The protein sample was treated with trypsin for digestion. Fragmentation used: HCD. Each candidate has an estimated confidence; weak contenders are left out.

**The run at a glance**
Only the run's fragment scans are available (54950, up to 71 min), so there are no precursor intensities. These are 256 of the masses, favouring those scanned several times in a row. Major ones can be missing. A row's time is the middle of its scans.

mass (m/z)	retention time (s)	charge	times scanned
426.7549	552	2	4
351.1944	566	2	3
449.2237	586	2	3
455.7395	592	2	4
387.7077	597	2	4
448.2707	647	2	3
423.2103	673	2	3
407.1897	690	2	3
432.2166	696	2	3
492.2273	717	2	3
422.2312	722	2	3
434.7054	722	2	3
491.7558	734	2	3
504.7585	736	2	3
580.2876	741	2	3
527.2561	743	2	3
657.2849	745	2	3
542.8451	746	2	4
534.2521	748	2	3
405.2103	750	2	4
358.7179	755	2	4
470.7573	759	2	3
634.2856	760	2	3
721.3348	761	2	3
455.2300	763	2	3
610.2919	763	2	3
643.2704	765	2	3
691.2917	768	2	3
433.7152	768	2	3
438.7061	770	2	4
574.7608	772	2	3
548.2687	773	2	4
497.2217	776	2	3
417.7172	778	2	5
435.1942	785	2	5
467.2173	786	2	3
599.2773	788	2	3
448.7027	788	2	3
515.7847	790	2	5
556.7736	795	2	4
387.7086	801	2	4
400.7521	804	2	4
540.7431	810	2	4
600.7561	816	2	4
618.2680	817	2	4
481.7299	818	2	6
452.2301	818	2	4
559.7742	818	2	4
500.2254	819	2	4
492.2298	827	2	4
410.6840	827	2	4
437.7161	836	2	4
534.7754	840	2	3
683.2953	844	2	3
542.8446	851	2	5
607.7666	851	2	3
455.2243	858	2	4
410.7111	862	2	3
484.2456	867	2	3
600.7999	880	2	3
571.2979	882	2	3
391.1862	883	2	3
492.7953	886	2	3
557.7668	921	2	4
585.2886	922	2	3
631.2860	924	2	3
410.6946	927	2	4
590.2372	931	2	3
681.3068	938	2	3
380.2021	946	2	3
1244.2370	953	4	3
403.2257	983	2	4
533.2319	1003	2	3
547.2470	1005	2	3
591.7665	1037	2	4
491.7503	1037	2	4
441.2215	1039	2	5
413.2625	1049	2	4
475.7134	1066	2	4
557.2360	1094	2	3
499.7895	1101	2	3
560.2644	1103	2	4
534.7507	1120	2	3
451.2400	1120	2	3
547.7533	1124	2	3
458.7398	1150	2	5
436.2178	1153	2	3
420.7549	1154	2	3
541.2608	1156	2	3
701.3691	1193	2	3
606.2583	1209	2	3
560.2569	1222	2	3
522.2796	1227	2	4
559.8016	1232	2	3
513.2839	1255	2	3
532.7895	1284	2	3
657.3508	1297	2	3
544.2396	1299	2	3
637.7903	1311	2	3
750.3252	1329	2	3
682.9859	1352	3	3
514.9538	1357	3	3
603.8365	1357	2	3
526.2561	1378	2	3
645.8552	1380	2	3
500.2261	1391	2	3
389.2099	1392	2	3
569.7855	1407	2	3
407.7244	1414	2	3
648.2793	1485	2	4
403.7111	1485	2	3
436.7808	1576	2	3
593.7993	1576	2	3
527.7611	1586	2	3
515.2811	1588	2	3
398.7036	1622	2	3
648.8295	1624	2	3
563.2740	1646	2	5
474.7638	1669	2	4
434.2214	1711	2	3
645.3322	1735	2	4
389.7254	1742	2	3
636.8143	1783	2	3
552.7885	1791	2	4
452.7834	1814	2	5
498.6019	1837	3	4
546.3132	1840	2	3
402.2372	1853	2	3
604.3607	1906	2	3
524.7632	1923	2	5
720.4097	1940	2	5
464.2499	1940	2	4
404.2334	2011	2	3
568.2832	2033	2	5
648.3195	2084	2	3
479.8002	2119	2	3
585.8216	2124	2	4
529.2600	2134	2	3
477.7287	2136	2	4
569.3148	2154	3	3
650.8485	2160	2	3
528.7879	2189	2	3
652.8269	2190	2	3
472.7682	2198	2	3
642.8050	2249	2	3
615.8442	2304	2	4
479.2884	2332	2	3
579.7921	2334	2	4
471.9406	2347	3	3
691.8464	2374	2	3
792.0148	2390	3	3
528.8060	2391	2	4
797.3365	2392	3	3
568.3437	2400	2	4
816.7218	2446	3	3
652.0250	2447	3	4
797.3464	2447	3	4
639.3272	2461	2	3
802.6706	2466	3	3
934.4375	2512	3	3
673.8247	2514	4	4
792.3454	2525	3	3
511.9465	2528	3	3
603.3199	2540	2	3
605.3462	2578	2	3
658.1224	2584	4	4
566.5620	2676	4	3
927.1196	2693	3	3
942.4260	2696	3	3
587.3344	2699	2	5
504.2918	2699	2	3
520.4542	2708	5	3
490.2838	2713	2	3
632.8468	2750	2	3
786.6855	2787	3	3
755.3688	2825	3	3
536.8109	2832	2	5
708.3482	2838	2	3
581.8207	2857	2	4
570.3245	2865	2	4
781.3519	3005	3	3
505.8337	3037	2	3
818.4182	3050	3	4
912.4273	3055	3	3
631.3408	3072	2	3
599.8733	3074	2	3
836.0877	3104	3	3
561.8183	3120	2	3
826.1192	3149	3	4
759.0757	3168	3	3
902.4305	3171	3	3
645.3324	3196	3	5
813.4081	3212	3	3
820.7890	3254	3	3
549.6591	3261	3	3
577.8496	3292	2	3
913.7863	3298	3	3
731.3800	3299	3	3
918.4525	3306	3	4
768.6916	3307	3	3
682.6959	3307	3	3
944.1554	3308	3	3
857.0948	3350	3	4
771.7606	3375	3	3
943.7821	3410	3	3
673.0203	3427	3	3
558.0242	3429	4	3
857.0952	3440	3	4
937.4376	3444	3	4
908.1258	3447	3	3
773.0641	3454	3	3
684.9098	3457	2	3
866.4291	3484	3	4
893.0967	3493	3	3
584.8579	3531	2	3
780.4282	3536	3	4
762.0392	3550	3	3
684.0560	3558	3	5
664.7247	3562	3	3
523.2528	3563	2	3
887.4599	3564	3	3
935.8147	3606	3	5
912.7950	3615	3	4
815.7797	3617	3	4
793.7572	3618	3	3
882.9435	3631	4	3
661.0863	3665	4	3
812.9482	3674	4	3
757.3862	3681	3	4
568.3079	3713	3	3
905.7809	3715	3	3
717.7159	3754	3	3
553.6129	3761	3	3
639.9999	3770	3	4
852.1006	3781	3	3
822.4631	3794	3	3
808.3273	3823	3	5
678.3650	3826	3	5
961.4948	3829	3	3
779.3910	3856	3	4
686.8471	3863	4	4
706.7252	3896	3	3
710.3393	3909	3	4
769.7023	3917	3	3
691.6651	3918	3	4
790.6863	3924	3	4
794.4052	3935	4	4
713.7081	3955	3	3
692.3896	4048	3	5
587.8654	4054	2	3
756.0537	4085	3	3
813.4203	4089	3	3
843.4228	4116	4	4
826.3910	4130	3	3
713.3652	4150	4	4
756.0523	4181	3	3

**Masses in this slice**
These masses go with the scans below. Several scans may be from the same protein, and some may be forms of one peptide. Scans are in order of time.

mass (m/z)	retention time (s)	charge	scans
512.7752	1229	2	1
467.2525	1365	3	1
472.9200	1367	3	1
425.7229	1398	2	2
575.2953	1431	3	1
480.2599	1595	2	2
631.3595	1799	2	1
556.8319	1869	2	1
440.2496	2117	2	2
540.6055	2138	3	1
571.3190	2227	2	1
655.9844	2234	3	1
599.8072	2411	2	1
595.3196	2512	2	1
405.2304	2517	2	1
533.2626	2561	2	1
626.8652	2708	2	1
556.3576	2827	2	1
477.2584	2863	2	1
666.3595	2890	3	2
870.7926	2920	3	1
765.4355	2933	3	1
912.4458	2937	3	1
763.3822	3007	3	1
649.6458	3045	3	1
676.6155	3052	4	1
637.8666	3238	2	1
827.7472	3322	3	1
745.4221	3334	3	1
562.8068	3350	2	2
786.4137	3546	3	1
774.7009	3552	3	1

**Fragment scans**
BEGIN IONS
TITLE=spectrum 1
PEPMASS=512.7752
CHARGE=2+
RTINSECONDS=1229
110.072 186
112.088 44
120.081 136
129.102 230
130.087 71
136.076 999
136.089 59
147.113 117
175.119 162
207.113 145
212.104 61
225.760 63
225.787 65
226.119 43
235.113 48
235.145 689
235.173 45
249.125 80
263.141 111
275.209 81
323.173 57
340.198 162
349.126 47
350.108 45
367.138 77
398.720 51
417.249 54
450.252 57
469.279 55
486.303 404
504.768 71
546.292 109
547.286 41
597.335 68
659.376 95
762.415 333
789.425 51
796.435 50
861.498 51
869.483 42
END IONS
Identified fragments:
* 147.113 = y1 +K
* 275.209 = y2 +K
* 486.303 = y4 +PN
* 762.415 = y6 +FE
* 861.498 = y7 +V
* 263.141 = b2 +YV
* 129.102 = y1-H2O
* 130.087 = y1-NH3
* 469.279 = y4-NH3
* 597.335 = y5-H2O
* 235.145 = a2
* 212.104 = internal PN
* 340.198 = internal PNK
* 120.081 = Imm-F
* 136.076 = Imm-Y
Rank 1: YVFEPNKK, probability 0.98

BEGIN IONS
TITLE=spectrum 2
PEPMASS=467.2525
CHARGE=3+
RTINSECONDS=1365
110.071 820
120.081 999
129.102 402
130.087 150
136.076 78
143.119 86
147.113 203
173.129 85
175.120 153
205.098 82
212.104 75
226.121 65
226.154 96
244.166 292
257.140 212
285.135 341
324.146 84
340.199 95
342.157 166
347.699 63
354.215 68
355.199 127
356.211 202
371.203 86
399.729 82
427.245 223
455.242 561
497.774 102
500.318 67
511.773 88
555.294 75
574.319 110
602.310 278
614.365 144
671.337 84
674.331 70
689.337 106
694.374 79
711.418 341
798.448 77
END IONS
Identified fragments:
* 147.113 = y1 +K
* 244.166 = y2 +P
* 500.318 = y4 +KQ
* 614.365 = y5 +N
* 711.418 = y6 +P
* 356.211 = y6++
* 798.448 = y7 +S
* 399.729 = y7++
* 285.135 = b2 +HF
* 342.157 = b3 +G
* 455.242 = b4 +L
* 602.310 = b5 +F
* 689.337 = b6 +S
* 129.102 = y1-H2O
* 130.087 = y1-NH3
* 226.154 = y2-H2O
* 354.215 = y3-H2O
* 355.199 = y3-NH3
* 347.699 = y6-NH3++
* 324.146 = b3-H2O
* 671.337 = b6-H2O
* 257.140 = a2
* 427.245 = a4
* 574.319 = a5
* 205.098 = internal FG
* 212.104 = internal PN
* 226.121 = internal QP
* 340.199 = internal PNK
* 371.203 = internal NKQ
* 110.071 = Imm-H
* 120.081 = Imm-F
Rank 1: HFGLFSPNKQPK, probability 0.99

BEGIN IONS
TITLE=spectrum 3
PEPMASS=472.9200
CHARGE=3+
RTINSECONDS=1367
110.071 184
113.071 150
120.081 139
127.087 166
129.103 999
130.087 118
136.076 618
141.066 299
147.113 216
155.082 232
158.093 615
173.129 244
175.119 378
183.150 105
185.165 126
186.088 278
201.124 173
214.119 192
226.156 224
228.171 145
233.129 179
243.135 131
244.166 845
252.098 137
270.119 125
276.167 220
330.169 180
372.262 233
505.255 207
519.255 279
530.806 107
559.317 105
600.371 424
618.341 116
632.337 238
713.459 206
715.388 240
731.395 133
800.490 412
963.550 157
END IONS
Identified fragments:
* 147.113 = y1 +K
* 244.166 = y2 +P
* 372.262 = y3 +K
* 600.371 = y5 +EV
* 713.459 = y6 +L
* 800.490 = y7 +S
* 963.550 = y8 +Y
* 530.806 = y9++ +P
* 559.317 = y10++ +G
* 186.088 = b2 +NA
* 129.103 = y1-H2O
* 130.087 = y1-NH3
* 226.156 = y2-H2O
* 158.093 = a2
* 127.087 = internal GP-CO
* 155.082 = internal GP
* 173.129 = internal SL-CO
* 201.124 = internal SL
* 228.171 = internal VK
* 243.135 = internal LE
* 330.169 = internal SLE
* 136.076 = Imm-Y
Rank 1: NANGPYSLEVKPK, probability 0.99

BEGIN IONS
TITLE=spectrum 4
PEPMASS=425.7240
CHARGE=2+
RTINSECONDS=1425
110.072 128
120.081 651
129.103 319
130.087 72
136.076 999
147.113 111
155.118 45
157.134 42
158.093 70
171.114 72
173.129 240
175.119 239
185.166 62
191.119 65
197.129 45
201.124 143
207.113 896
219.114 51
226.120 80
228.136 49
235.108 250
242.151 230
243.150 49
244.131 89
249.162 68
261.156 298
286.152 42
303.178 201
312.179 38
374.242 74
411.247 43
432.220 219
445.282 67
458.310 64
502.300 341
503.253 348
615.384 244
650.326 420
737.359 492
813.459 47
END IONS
Identified fragments:
* 175.119 = y1 +R
* 303.178 = y3 +GA
* 432.220 = y4 +E
* 650.326 = y6 +FA
* 737.359 = y7 +S
* 201.124 = b2 +LS
* 158.093 = y1-NH3
* 286.152 = y3-NH3
* 173.129 = a2
* 120.081 = Imm-F
Rank 1: LSFAEGAR, probability 0.99

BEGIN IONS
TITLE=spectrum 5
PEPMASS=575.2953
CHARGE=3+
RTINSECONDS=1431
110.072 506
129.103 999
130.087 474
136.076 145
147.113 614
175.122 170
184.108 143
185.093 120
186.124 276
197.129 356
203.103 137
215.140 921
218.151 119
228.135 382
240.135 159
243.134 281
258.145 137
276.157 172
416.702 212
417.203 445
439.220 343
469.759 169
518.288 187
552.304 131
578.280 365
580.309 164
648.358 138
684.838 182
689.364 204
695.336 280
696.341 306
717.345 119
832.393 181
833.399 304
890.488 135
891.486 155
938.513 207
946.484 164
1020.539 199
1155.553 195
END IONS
Identified fragments:
* 147.113 = y1 +K
* 276.157 = y2 +E
* 439.220 = y3 +Y
* 552.304 = y4 +I
* 689.364 = y5 +H
* 1155.553 = y9
* 578.280 = y9++
* 684.838 = y11++ +NV
* 243.134 = b2 +EL
* 129.103 = y1-H2O
* 130.087 = y1-NH3
* 258.145 = y2-H2O
* 215.140 = a2
* 228.135 = internal LN
* 110.072 = Imm-H
* 136.076 = Imm-Y
Rank 1: ELLNVSQNHHIYEK, probability 0.99

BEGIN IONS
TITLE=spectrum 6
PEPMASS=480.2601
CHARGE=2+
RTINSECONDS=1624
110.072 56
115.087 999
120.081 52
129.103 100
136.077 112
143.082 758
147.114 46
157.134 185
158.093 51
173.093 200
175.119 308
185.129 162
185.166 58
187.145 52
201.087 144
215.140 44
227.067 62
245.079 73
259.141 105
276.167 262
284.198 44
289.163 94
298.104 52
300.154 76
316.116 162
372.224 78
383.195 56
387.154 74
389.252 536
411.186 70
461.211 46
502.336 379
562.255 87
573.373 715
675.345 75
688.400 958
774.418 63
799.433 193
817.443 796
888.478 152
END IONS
Identified fragments:
* 175.119 = y1 +R
* 276.167 = y2 +T
* 389.252 = y3 +L
* 502.336 = y4 +L
* 573.373 = y5 +A
* 688.400 = y6 +D
* 817.443 = y7 +Q[+0.9840]
* 888.478 = y8 +A
* 143.082 = b2 +AA
* 387.154 = b4 +Q[+0.9840]D
* 158.093 = y1-NH3
* 259.141 = y2-NH3
* 372.224 = y3-NH3
* 799.433 = y7-H2O
* 115.087 = a2
* 157.134 = internal AL-CO
* 173.093 = internal AQ[+0.9840]-CO
* 185.129 = internal AL
* 187.145 = internal LT-CO
* 201.087 = internal AQ[+0.9840]
* 215.140 = internal LT
* 245.079 = internal Q[+0.9840]D
* 300.154 = internal DAL
* 316.116 = internal AQ[+0.9840]D
Rank 1: AAQ[+0.9840]DALLTR, probability 0.99

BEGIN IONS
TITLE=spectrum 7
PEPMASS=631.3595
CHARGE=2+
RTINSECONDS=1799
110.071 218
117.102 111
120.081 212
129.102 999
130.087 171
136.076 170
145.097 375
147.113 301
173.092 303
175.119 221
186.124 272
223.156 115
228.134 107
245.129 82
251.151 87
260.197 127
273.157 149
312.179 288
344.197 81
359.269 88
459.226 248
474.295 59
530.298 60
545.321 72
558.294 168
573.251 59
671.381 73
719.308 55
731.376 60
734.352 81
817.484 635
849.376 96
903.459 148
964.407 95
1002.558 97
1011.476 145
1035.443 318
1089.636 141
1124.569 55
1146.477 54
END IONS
Identified fragments:
* 147.113 = y1 +K
* 260.197 = y2 +L
* 359.269 = y3 +V
* 474.295 = y4 +D
* 817.484 = y7 +PFV
* 1089.636 = y10 +SGK
* 545.321 = y10++
* 173.092 = b2 +TA
* 903.459 = b9
* 129.102 = y1-H2O
* 130.087 = y1-NH3
* 145.097 = a2
* 273.157 = internal SGK
* 344.197 = internal PFV
* 459.226 = internal PFVD
* 558.294 = internal PFVDV
* 671.381 = internal PFVDVL
* 120.081 = Imm-F
Rank 1: TASGKPFVDVLK, probability 0.99
Another precursor seems to contribute: VQADDMDELAR, charge 2, m/z 631.79; its peaks: y1 175.119, b2 228.134, y6 734.352, y7 849.376, y8 964.407, y9 1035.443

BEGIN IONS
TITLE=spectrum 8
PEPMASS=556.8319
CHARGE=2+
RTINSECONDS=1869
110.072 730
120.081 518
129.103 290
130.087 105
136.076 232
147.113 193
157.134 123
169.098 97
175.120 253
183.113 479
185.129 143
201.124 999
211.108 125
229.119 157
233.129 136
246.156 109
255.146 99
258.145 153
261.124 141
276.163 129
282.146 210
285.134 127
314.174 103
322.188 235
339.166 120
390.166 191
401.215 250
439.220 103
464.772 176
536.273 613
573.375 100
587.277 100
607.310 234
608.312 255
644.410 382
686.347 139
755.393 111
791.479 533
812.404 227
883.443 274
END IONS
Identified fragments:
* 175.120 = y1 +R
* 573.375 = y5
* 644.410 = y6 +A
* 791.479 = y7 +F
* 464.772 = y8++ +H
* 185.129 = b2 +LA
* 322.188 = b3 +H
* 157.134 = a2
* 110.072 = Imm-H
* 120.081 = Imm-F
Rank 1: LAHFAVIVSR, probability 0.99

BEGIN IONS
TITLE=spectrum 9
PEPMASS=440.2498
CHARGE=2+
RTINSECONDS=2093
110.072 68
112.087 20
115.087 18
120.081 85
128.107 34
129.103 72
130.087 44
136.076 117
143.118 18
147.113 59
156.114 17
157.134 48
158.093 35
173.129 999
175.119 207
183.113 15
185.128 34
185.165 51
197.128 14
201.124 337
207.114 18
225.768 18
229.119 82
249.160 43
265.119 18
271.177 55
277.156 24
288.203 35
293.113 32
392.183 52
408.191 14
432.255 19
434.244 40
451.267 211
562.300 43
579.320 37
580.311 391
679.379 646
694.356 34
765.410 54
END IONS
Identified fragments:
* 175.119 = y1 +R
* 288.203 = y2 +I
* 451.267 = y3 +Y
* 580.311 = y4 +E
* 679.379 = y5 +V
* 201.124 = b2 +SL
* 158.093 = y1-NH3
* 271.177 = y2-NH3
* 434.244 = y3-NH3
* 562.300 = y4-H2O
* 183.113 = b2-H2O
* 173.129 = a2
* 229.119 = internal VE
* 249.160 = internal YI-CO
* 265.119 = internal EY-CO
* 277.156 = internal YI
* 293.113 = internal EY
* 392.183 = internal VEY
* 112.087 = Imm-R-NH3
* 136.076 = Imm-Y
Rank 1: SLVEYIR, probability 0.95

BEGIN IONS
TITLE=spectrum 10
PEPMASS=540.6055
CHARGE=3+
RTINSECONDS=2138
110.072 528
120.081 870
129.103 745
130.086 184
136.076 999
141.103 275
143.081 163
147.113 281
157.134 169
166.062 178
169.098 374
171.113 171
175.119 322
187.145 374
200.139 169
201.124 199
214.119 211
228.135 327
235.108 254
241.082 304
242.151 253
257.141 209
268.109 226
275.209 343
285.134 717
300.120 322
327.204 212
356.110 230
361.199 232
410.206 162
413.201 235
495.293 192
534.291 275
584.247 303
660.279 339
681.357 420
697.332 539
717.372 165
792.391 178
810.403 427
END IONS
Identified fragments:
* 147.113 = y1 +K
* 275.209 = y2 +K
* 534.291 = y5 +GSD
* 681.357 = y6 +F
* 285.134 = b2 +FH
* 584.247 = b5 +PSD
* 697.332 = b6 +I
* 129.103 = y1-H2O
* 130.086 = y1-NH3
* 257.141 = a2
* 300.120 = internal PSD
* 413.201 = internal PSDI
* 110.072 = Imm-H
* 120.081 = Imm-F
Rank 1: FHPSDIIEFGSDKK, probability 0.99

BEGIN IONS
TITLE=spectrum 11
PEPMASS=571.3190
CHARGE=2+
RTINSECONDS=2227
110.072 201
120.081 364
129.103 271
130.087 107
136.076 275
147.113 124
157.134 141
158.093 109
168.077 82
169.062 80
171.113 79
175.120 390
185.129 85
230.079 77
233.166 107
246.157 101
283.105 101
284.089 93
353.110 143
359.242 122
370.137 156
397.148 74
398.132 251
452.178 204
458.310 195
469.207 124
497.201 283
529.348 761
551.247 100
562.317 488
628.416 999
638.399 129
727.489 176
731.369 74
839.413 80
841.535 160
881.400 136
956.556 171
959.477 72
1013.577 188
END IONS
Identified fragments:
* 175.120 = y1 +R
* 246.157 = y2 +A
* 359.242 = y3 +L
* 458.310 = y4 +V
* 529.348 = y5 +A
* 628.416 = y6 +V
* 727.489 = y7 +V
* 841.535 = y8 +N
* 956.556 = y9 +D
* 1013.577 = y10 +G
* 168.077 = b2-H2O
* 169.062 = b2-NH3
* 283.105 = b3-H2O
* 284.089 = b3-NH3
* 397.148 = b4-H2O
* 398.132 = b4-NH3
* 497.201 = b5-NH3
* 158.093 = a2
* 562.317 = prec-H2O++
* 157.134 = internal LA-CO
* 171.113 = internal VA
* 185.129 = internal LA
* 230.079 = internal DN
Rank 1: QGDNVVAVLAR, probability 0.99

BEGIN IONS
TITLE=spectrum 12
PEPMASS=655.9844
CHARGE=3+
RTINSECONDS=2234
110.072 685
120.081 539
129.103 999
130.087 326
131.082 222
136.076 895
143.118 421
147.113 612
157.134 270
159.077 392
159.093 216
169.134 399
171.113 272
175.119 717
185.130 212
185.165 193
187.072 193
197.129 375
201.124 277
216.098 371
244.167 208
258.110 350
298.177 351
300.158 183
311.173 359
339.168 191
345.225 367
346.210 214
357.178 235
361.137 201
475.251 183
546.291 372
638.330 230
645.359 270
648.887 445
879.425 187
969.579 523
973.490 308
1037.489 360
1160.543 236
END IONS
Identified fragments:
* 147.113 = y1 +K
* 346.210 = y3 +AQ
* 475.251 = y4 +E
* 546.291 = y5 +A
* 645.359 = y6 +V
* 879.425 = y8 +SM[+15.9949]
* 1037.489 = y10 +SA
* 187.072 = b2 +EG
* 258.110 = b3 +A
* 357.178 = b4 +V
* 129.103 = y1-H2O
* 130.087 = y1-NH3
* 339.168 = b4-H2O
* 159.077 = a2
* 300.158 = internal VAE
* 361.137 = internal SASD
Rank 1: EGAVVSASDISASM[+15.9949]VAEAQK, probability 0.99

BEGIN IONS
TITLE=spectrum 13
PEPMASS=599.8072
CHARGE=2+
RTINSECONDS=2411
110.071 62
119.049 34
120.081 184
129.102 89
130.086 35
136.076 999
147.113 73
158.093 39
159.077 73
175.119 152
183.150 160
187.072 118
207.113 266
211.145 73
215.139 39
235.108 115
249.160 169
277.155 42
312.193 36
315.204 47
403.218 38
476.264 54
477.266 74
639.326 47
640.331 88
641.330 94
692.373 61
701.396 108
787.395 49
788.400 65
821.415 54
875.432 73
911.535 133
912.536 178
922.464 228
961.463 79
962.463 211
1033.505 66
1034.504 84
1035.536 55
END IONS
Identified fragments:
* 175.119 = y1 +R
* 692.373 = y5
* 821.415 = y6 +E
* 922.464 = y7 +T
* 277.155 = b2 +YL
* 158.093 = y1-NH3
* 249.160 = a2
* 215.139 = internal LT
* 120.081 = Imm-F
* 136.076 = Imm-Y
Rank 1: YLTEEQIFR, probability 0.99

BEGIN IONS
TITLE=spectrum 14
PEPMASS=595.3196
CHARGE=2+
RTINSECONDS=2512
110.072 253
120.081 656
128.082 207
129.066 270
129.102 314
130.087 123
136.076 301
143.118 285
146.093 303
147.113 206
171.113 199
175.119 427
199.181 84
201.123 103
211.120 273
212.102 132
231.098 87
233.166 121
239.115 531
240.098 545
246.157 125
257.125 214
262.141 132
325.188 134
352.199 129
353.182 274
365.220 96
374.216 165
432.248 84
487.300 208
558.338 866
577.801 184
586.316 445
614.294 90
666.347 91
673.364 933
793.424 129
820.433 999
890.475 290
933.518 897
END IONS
Identified fragments:
* 175.119 = y1 +R
* 246.157 = y2 +A
* 374.216 = y3 +Q
* 487.300 = y4 +L
* 558.338 = y5 +A
* 673.364 = y6 +D
* 820.433 = y7 +F
* 933.518 = y8 +L
* 257.125 = b2 +QQ
* 239.115 = b2-H2O
* 240.098 = b2-NH3
* 352.199 = b3-H2O
* 353.182 = b3-NH3
* 614.294 = b5-H2O
* 586.316 = prec-H2O++
* 120.081 = Imm-F
Rank 1: QQLFDALQAR, probability 0.99

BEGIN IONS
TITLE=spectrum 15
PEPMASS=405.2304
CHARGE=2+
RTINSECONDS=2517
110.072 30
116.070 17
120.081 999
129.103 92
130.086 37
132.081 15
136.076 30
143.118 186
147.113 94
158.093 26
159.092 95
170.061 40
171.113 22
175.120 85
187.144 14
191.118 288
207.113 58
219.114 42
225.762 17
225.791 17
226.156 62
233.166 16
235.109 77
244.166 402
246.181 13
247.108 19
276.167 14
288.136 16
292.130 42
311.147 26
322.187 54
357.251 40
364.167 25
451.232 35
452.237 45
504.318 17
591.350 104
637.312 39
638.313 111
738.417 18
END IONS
Identified fragments:
* 147.113 = y1 +K
* 244.166 = y2 +P
* 357.251 = y3 +L
* 504.318 = y4 +F
* 591.350 = y5 +S
* 738.417 = y6 +F
* 219.114 = b2 +AF
* 129.103 = y1-H2O
* 130.086 = y1-NH3
* 226.156 = y2-H2O
* 288.136 = b3-H2O
* 191.118 = a2
* 207.113 = internal FS-CO
* 235.109 = internal FS
* 120.081 = Imm-F
Rank 1: AFSFLPK, probability 0.99

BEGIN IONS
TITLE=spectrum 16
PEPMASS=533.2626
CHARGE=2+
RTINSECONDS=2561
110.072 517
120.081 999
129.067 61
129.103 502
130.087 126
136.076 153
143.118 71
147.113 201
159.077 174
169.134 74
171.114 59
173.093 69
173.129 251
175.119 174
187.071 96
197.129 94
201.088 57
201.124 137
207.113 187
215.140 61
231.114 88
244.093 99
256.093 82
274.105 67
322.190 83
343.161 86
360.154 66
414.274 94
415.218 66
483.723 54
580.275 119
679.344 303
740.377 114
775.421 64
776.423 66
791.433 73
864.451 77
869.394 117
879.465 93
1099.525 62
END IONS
Identified fragments:
* 175.119 = y1 +R
* 322.190 = y2 +F
* 580.275 = y4 +EE
* 679.344 = y5 +V
* 879.465 = y7 +SI
* 187.071 = b2 +DA
* 274.105 = b3 +S
* 256.093 = b3-H2O
* 159.077 = a2
* 120.081 = Imm-F
Rank 1: DASIVEEFR, probability 0.99

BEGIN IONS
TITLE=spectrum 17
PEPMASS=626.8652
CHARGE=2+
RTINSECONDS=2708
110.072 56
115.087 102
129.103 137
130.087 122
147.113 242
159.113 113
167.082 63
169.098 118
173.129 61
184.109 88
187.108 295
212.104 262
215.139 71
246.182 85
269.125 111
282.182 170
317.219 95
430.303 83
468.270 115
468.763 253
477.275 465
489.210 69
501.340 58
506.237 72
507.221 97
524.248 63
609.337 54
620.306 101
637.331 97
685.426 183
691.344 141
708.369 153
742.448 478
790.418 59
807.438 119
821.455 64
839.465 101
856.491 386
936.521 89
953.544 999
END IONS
Identified fragments:
* 147.113 = y1 +K
* 246.182 = y2 +V
* 317.219 = y3 +A
* 430.303 = y4 +L
* 501.340 = y5 +A
* 685.426 = y7 +PS
* 742.448 = y8 +G
* 856.491 = y9 +N
* 953.544 = y10 +P
* 477.275 = y10++
* 187.108 = b2 +VS
* 936.521 = b10
* 129.103 = y1-H2O
* 130.087 = y1-NH3
* 839.465 = y9-NH3
* 468.270 = y10-H2O++
* 468.763 = y10-NH3++
* 169.098 = b2-H2O
* 282.182 = b3-H2O
* 159.113 = a2
* 184.109 = internal PN-CO
* 212.104 = internal PN
* 269.125 = internal PNG
* 524.248 = internal PNGPSA
Rank 1: VSIPNGPSALAVK, probability 0.99

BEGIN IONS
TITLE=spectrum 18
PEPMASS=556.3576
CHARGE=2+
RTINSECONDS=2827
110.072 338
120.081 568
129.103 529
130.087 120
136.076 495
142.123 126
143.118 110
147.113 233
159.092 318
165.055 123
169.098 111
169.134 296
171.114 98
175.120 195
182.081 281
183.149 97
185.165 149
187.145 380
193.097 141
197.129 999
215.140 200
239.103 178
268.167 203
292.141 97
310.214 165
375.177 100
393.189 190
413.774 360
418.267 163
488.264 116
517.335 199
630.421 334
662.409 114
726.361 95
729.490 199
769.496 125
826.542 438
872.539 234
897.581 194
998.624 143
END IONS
Identified fragments:
* 147.113 = y1 +K
* 418.267 = y4 +SLA
* 517.335 = y5 +V
* 630.421 = y6 +I
* 729.490 = y7 +V
* 826.542 = y8 +P
* 413.774 = y8++
* 897.581 = y9 +A
* 998.624 = y10 +T
* 215.140 = b2 +IT
* 129.103 = y1-H2O
* 130.087 = y1-NH3
* 197.129 = b2-H2O
* 268.167 = b3-H2O
* 187.145 = a2
* 169.098 = internal AP
* 310.214 = internal PVI
Rank 1: ITAPVIVSLAK, probability 0.99

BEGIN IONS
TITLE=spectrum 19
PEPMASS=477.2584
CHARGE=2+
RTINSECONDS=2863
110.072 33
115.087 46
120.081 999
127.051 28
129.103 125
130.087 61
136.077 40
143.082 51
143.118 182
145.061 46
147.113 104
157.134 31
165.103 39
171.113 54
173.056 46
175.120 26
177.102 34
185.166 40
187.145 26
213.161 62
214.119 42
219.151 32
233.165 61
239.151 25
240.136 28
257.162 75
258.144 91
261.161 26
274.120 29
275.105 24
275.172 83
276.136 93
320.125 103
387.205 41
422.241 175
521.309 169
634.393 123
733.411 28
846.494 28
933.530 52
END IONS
Identified fragments:
* 147.113 = y1 +K
* 275.172 = y2 +Q
* 422.241 = y3 +F
* 521.309 = y4 +V
* 261.161 = y4++
* 634.393 = y5 +I
* 173.056 = b2 +DG
* 320.125 = b3 +F
* 129.103 = y1-H2O
* 130.087 = y1-NH3
* 257.162 = y2-H2O
* 258.144 = y2-NH3
* 145.061 = a2
* 185.166 = internal IV-CO
* 213.161 = internal IV
* 276.136 = internal FQ
* 120.081 = Imm-F
Rank 1: DGFIVFQK, probability 0.99

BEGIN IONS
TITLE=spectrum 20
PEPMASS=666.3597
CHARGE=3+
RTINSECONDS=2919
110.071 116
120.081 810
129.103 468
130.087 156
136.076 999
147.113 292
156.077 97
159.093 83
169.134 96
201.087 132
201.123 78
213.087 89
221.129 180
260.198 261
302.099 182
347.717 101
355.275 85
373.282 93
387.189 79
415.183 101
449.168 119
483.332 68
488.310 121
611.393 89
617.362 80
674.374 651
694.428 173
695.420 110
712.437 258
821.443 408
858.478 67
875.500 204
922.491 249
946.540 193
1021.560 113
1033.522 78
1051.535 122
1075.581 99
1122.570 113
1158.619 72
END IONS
Identified fragments:
* 147.113 = y1 +K
* 260.198 = y2 +L
* 373.282 = y3 +L
* 488.310 = y4 +D
* 674.374 = y6 +GE
* 821.443 = y7 +F
* 922.491 = y8 +T
* 1051.535 = y9 +E
* 1122.570 = y10 +A
* 355.275 = b3 +KLI
* 483.332 = b4 +Q
* 611.393 = b5 +Q
* 712.437 = b6 +T
* 875.500 = b7 +Y
* 946.540 = b8 +A
* 1075.581 = b9 +E
* 129.103 = y1-H2O
* 130.087 = y1-NH3
* 1033.522 = y9-H2O
* 169.134 = b3-H2O++
* 694.428 = b6-H2O
* 347.717 = b6-H2O++
* 858.478 = b7-NH3
* 1158.619 = b10-H2O
* 201.087 = internal AE
* 302.099 = internal GED
* 415.183 = internal GEDL
* 449.168 = internal FGED
* 120.081 = Imm-F
* 136.076 = Imm-Y
Rank 1: KLIQQTYAETFGEDLLK, probability 0.99

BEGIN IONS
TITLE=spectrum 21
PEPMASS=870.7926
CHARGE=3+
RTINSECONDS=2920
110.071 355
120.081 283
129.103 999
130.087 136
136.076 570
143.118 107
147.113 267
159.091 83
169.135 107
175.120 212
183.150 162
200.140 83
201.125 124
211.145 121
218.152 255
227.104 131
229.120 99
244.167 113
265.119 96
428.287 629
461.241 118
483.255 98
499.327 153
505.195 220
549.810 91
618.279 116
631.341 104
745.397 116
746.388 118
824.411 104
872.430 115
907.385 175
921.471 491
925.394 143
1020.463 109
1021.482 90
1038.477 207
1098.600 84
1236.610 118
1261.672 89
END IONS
Identified fragments:
* 147.113 = y1 +K
* 824.411 = y7
* 921.471 = y8 +P
* 461.241 = y8++
* 1236.610 = y11 +DSL
* 1098.600 = b9
* 549.810 = b9++
* 1261.672 = b10 +Y
* 631.341 = b10++
* 745.397 = b12++ +LD
* 129.103 = y1-H2O
* 130.087 = y1-NH3
* 483.255 = internal PSANL
* 120.081 = Imm-F
* 136.076 = Imm-Y
Rank 1: KRPLQFEQAYLDSLPSANLYEK, probability 0.90

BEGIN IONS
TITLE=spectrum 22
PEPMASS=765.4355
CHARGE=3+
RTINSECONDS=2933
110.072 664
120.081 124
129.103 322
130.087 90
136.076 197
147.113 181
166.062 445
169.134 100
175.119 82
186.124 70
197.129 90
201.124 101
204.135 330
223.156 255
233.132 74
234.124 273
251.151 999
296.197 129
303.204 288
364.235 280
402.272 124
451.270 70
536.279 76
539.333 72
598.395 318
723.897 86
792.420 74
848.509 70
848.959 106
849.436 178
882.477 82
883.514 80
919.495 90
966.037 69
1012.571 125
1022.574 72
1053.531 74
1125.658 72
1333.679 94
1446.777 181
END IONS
Identified fragments:
* 147.113 = y1 +K
* 204.135 = y2 +G
* 303.204 = y3 +V
* 402.272 = y4 +V
* 598.395 = y6 +PV
* 1012.571 = y10
* 1125.658 = y11 +L
* 723.897 = y14++ +PSH
* 966.037 = y19++
* 1022.574 = y20++ +L
* 251.151 = b2 +IH
* 364.235 = b3 +L
* 451.270 = b4 +S
* 848.509 = b8
* 848.959 = b16++
* 129.103 = y1-H2O
* 130.087 = y1-NH3
* 186.124 = y2-H2O
* 223.156 = a2
* 169.134 = internal PV-CO
* 197.129 = internal PV
* 201.124 = internal LS
* 296.197 = internal PVV
* 110.072 = Imm-H
Rank 1: IHLSLVANPSHLEAVDPVVVGK, probability 0.99

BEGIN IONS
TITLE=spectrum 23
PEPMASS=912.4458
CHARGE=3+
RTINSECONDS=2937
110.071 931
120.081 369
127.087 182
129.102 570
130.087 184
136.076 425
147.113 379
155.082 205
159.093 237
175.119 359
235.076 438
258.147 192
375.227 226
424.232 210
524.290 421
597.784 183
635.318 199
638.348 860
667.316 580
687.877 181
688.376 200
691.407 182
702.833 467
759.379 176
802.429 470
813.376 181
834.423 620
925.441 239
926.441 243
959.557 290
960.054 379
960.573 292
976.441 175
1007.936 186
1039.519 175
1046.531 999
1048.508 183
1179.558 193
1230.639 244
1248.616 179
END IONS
Identified fragments:
* 147.113 = y1 +K
* 375.227 = y3 +VE
* 834.423 = y16++
* 235.076 = b2 +M[+15.9949]S
* 129.102 = y1-H2O
* 130.087 = y1-NH3
* 258.147 = y2-H2O
* 802.429 = y16-CH4SO++
* 110.071 = Imm-H
* 136.076 = Imm-Y
* 159.093 = Imm-W
Rank 1: M[+15.9949]SGYNTLWVPGM[+15.9949]DHAGIATQVVVEK, probability 0.60

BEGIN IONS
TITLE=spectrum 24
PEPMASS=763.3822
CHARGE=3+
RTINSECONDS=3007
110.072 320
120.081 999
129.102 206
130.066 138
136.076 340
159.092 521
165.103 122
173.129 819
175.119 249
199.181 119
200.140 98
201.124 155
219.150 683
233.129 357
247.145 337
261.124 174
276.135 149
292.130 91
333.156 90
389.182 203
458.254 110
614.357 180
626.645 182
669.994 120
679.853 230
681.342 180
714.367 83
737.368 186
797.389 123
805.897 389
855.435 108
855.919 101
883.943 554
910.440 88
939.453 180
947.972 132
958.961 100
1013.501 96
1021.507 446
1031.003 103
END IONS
Identified fragments:
* 175.119 = y1 +R
* 458.254 = y3 +PW
* 614.357 = y4 +R
* 679.853 = y11++
* 737.368 = y12++ +D
* 805.897 = y13++ +H
* 855.435 = y14++ +V
* 883.943 = y15++ +G
* 947.972 = y16++ +Q
* 1021.507 = y17++ +F
* 681.342 = y17+++
* 714.367 = y18+++ +V
* 247.145 = b2 +FV
* 797.389 = y13-NH3++
* 939.453 = y16-NH3++
* 219.150 = a2
* 276.135 = internal FQ
* 333.156 = internal FQG
* 110.072 = Imm-H
* 120.081 = Imm-F
* 159.092 = Imm-W
Rank 1: FVFQGVHDIFQGSPDRPWR, probability 0.99

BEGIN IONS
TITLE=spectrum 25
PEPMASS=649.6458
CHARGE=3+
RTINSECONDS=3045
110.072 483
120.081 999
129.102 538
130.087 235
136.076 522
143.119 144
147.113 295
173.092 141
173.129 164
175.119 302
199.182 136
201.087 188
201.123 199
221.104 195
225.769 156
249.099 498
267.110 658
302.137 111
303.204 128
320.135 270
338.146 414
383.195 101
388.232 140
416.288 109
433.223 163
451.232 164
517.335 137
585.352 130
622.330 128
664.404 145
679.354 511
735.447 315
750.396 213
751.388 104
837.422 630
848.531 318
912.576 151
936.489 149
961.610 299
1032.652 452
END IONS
Identified fragments:
* 175.119 = y1 +R
* 388.232 = y4 +AAA
* 622.330 = y6 +SF
* 679.354 = y7 +G
* 750.396 = y8 +A
* 837.422 = y9 +S
* 936.489 = y10 +V
* 201.087 = b2 +AE
* 302.137 = b3 +T
* 383.195 = b4-H2O
* 173.092 = a2
* 120.081 = Imm-F
* 136.076 = Imm-Y
Rank 1: AETVAYNDFVSAGSFAAAR, probability 0.99

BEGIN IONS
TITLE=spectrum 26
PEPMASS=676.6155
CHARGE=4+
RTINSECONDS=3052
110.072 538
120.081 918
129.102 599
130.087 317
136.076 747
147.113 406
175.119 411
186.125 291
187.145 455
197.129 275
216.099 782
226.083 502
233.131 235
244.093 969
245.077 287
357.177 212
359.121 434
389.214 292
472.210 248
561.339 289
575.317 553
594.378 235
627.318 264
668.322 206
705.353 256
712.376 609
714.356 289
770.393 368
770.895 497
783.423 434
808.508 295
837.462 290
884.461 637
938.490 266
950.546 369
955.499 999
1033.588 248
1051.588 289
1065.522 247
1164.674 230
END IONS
Identified fragments:
* 147.113 = y1 +K
* 389.214 = y3 +NQ
* 575.317 = y5 +SV
* 712.376 = y6 +H
* 783.423 = y7 +A
* 884.461 = y8 +T
* 955.499 = y9 +A
* 770.393 = y14++
* 244.093 = b2 +NE
* 357.177 = b3 +L
* 627.318 = b5 +NR
* 837.462 = b7 +PL
* 950.546 = b8 +L
* 1051.588 = b9 +T
* 1164.674 = b10 +L
* 129.102 = y1-H2O
* 130.087 = y1-NH3
* 226.083 = b2-H2O
* 1033.588 = b9-H2O
* 216.099 = a2
* 245.077 = internal DE
* 359.121 = internal DEN
* 110.072 = Imm-H
* 770.895 = y14++ M+1
Rank 1: NELNRPLLTLLDENIATAHSVNQK, probability 0.99

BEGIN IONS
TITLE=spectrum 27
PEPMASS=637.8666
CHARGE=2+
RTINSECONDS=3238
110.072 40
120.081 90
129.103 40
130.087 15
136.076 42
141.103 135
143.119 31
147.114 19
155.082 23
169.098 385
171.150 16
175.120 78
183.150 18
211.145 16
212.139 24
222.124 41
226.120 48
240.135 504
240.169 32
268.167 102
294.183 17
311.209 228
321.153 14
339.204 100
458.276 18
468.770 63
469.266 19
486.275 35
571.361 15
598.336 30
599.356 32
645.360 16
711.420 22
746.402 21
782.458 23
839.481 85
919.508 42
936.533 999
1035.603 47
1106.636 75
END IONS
Identified fragments:
* 175.120 = y1 +R
* 598.336 = y4 +FLY
* 711.420 = y5 +L
* 782.458 = y6 +A
* 839.481 = y7 +G
* 936.533 = y8 +P
* 468.770 = y8++
* 1035.603 = y9 +V
* 1106.636 = y10 +A
* 169.098 = b2 +AP
* 240.135 = b3 +A
* 339.204 = b4 +V
* 321.153 = y2-NH3
* 919.508 = y8-NH3
* 222.124 = b3-H2O
* 141.103 = a2
* 212.139 = a3
* 311.209 = a4
* 155.082 = internal PG
* 226.120 = internal PGA
* 268.167 = internal PAV
* 486.275 = internal PGALF
* 599.356 = internal PGALFL
* 120.081 = Imm-F
* 136.076 = Imm-Y
Rank 1: APAVPGALFLYR, probability 0.99

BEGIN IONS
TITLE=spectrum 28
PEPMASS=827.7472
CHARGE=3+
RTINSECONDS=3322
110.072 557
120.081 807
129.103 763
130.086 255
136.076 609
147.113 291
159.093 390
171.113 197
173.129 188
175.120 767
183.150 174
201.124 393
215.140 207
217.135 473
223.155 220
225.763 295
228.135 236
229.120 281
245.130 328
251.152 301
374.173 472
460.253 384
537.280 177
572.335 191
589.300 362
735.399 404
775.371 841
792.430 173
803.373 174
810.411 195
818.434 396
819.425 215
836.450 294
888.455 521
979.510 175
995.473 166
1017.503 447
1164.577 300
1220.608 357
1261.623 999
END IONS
Identified fragments:
* 175.120 = y1 +R
* 460.253 = y4 +GLD
* 589.300 = y5 +E
* 775.371 = y6 +W
* 888.455 = y7 +I
* 1017.503 = y8 +E
* 1164.577 = y9 +F
* 1261.623 = y10 +P
* 251.152 = b2 +HI
* 572.335 = b5 +LHA
* 735.399 = b6 +Y
* 836.450 = b7 +T
* 1220.608 = b11
* 818.434 = b7-H2O
* 537.280 = b10-H2O++
* 223.155 = a2
* 171.113 = internal GL
* 201.124 = internal LD-CO
* 217.135 = internal PF-CO
* 229.120 = internal LD
* 245.130 = internal PF
* 374.173 = internal EPF
* 110.072 = Imm-H
* 120.081 = Imm-F
* 136.076 = Imm-Y
* 159.093 = Imm-W
Rank 1: HILHAYTPGTEPFEIWEGLDR, probability 0.99

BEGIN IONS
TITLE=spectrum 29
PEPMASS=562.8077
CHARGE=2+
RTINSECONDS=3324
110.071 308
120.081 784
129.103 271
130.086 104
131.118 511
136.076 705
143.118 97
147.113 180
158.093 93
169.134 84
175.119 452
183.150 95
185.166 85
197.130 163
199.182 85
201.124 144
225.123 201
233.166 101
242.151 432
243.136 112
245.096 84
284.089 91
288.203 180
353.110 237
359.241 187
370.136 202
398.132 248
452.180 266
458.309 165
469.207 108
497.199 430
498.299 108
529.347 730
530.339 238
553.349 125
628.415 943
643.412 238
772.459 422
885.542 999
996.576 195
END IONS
Compared with scan 11, this peptide measures about 17.02 Da lighter. Shared peaks include that scan's y1, y3, y4, y5 and y6.
Identified fragments:
* 175.119 = y1 +R
* 359.241 = y3 +LA
* 458.309 = y4 +V
* 529.347 = y5 +A
* 628.415 = y6 +V
* 284.089 = b3 +[-17.0265]-QGD
* 398.132 = b4 +N
* 497.199 = b5 +V
* 158.093 = y1-NH3
* 370.136 = a4
* 469.207 = a5
Rank 1: [-17.0265]-QGDNVVAVLAR, probability 0.98

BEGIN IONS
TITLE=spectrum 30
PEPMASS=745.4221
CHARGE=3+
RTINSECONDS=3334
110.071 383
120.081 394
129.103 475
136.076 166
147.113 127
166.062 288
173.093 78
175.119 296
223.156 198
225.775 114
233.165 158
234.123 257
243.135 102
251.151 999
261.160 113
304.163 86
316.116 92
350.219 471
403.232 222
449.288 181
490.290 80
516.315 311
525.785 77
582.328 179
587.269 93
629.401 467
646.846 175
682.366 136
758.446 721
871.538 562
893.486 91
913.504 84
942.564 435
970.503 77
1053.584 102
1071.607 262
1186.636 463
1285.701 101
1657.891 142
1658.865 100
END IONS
Identified fragments:
* 175.119 = y1 +R
* 304.163 = y2 +E
* 403.232 = y3 +V
* 516.315 = y4 +L
* 629.401 = y5 +L
* 758.446 = y6 +E
* 942.564 = y8 +AL
* 1071.607 = y9 +E
* 1186.636 = y10 +D
* 1285.701 = y11 +V
* 893.486 = y16++
* 251.151 = b2 +LH
* 350.219 = b3 +V
* 449.288 = b4 +V
* 582.328 = b11++
* 646.846 = b12++ +E
* 682.366 = b13++ +A
* 223.156 = a2
* 243.135 = internal LE
* 316.116 = internal DEA
* 587.269 = internal PSTSVD
* 110.071 = Imm-H
Rank 1: LHVVKPSTSVDEALELLVER, probability 0.45; else LHVVKPSTSVDEALEILVER, probability 0.45
Leucine and isoleucine cannot be told apart here.

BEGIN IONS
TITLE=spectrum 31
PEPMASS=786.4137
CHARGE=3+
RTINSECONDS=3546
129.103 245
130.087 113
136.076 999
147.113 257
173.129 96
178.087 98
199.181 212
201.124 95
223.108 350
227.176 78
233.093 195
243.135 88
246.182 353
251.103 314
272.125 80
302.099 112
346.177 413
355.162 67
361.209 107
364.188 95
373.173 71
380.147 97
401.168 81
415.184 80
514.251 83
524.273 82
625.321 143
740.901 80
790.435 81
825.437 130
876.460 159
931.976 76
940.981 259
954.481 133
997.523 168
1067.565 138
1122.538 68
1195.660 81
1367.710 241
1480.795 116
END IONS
Identified fragments:
* 147.113 = y1 +K
* 246.182 = y2 +V
* 361.209 = y3 +D
* 524.273 = y4 +Y
* 625.321 = y5 +T
* 825.437 = y7 +SI
* 954.481 = y8 +E
* 1067.565 = y9 +L
* 1195.660 = y10 +K
* 1367.710 = y12 +GD
* 1480.795 = y13 +L
* 740.901 = y13++
* 790.435 = y14++ +V
* 876.460 = y16++ +GD
* 940.981 = y17++ +E
* 997.523 = y18++ +I
* 251.103 = b2 +YS
* 364.188 = b3 +L
* 129.103 = y1-H2O
* 130.087 = y1-NH3
* 931.976 = y17-H2O++
* 233.093 = b2-H2O
* 346.177 = b3-H2O
* 223.108 = a2
* 173.129 = internal SL-CO
* 199.181 = internal LI-CO
* 201.124 = internal SL
* 227.176 = internal LI
* 243.135 = internal IE
* 272.125 = internal GDV
* 302.099 = internal EGD
* 380.147 = internal TYD
* 401.168 = internal EGDV
* 415.184 = internal IEGD
* 136.076 = Imm-Y
Rank 1: YSLIEGDVLGDKLESITYDVK, probability 0.90

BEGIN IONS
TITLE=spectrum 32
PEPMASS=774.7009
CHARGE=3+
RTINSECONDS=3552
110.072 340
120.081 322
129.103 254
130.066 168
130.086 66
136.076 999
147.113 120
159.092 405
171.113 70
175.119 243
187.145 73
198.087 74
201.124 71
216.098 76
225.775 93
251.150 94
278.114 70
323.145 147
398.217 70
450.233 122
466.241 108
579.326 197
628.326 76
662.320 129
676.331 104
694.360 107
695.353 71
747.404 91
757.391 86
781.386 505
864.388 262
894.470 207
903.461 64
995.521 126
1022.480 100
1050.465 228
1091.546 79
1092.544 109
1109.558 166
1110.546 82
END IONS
Identified fragments:
* 175.119 = y1 +R
* 466.241 = y3 +YQ
* 579.326 = y4 +L
* 694.360 = y5 +D
* 781.386 = y6 +S
* 894.470 = y7 +L
* 995.521 = y8 +T
* 1109.558 = y9 +N
* 323.145 = b3 +NAH
* 662.320 = b6 +PEL
* 864.388 = b8 +SD
* 1050.465 = b9 +W
* 1091.546 = y9-H2O
* 1092.544 = y9-NH3
* 198.087 = internal NT-H2O
* 201.124 = internal LS
* 216.098 = internal NT
* 278.114 = internal YN
* 110.072 = Imm-H
* 136.076 = Imm-Y
* 159.092 = Imm-W
Rank 1: NAHPELSDWYNTLSDLYQR, probability 0.99

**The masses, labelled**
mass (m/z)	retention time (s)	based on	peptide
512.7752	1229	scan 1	YVFEPNKK
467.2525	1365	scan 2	HFGLFSPNKQPK
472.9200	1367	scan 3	NANGPYSLEVKPK
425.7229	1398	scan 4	LSFAEGAR
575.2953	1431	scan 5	ELLNVSQNHHIYEK
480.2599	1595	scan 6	AAQ[+0.9840]DALLTR
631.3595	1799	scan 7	TASGKPFVDVLK
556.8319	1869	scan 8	LAHFAVIVSR
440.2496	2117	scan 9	SLVEYIR
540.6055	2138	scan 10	FHPSDIIEFGSDKK
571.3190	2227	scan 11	QGDNVVAVLAR
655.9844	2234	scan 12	EGAVVSASDISASM[+15.9949]VAEAQK
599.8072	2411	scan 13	YLTEEQIFR
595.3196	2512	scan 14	QQLFDALQAR
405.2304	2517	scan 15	AFSFLPK
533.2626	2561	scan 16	DASIVEEFR
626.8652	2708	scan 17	VSIPNGPSALAVK
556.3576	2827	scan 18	ITAPVIVSLAK
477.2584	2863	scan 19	DGFIVFQK
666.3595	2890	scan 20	KLIQQTYAETFGEDLLK
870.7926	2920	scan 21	KRPLQFEQAYLDSLPSANLYEK
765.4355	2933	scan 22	IHLSLVANPSHLEAVDPVVVGK
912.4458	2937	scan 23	M[+15.9949]SGYNTLWVPGM[+15.9949]DHAGIATQVVVEK (uncertain)
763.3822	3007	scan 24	FVFQGVHDIFQGSPDRPWR
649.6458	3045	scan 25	AETVAYNDFVSAGSFAAAR
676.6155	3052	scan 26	NELNRPLLTLLDENIATAHSVNQK
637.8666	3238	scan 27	APAVPGALFLYR
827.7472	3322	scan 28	HILHAYTPGTEPFEIWEGLDR
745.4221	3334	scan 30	LHVVKPSTSVDEALELLVER (I or L uncertain)
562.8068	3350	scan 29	[-17.0265]-QGDNVVAVLAR
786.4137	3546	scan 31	YSLIEGDVLGDKLESITYDVK
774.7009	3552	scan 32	NAHPELSDWYNTLSDLYQR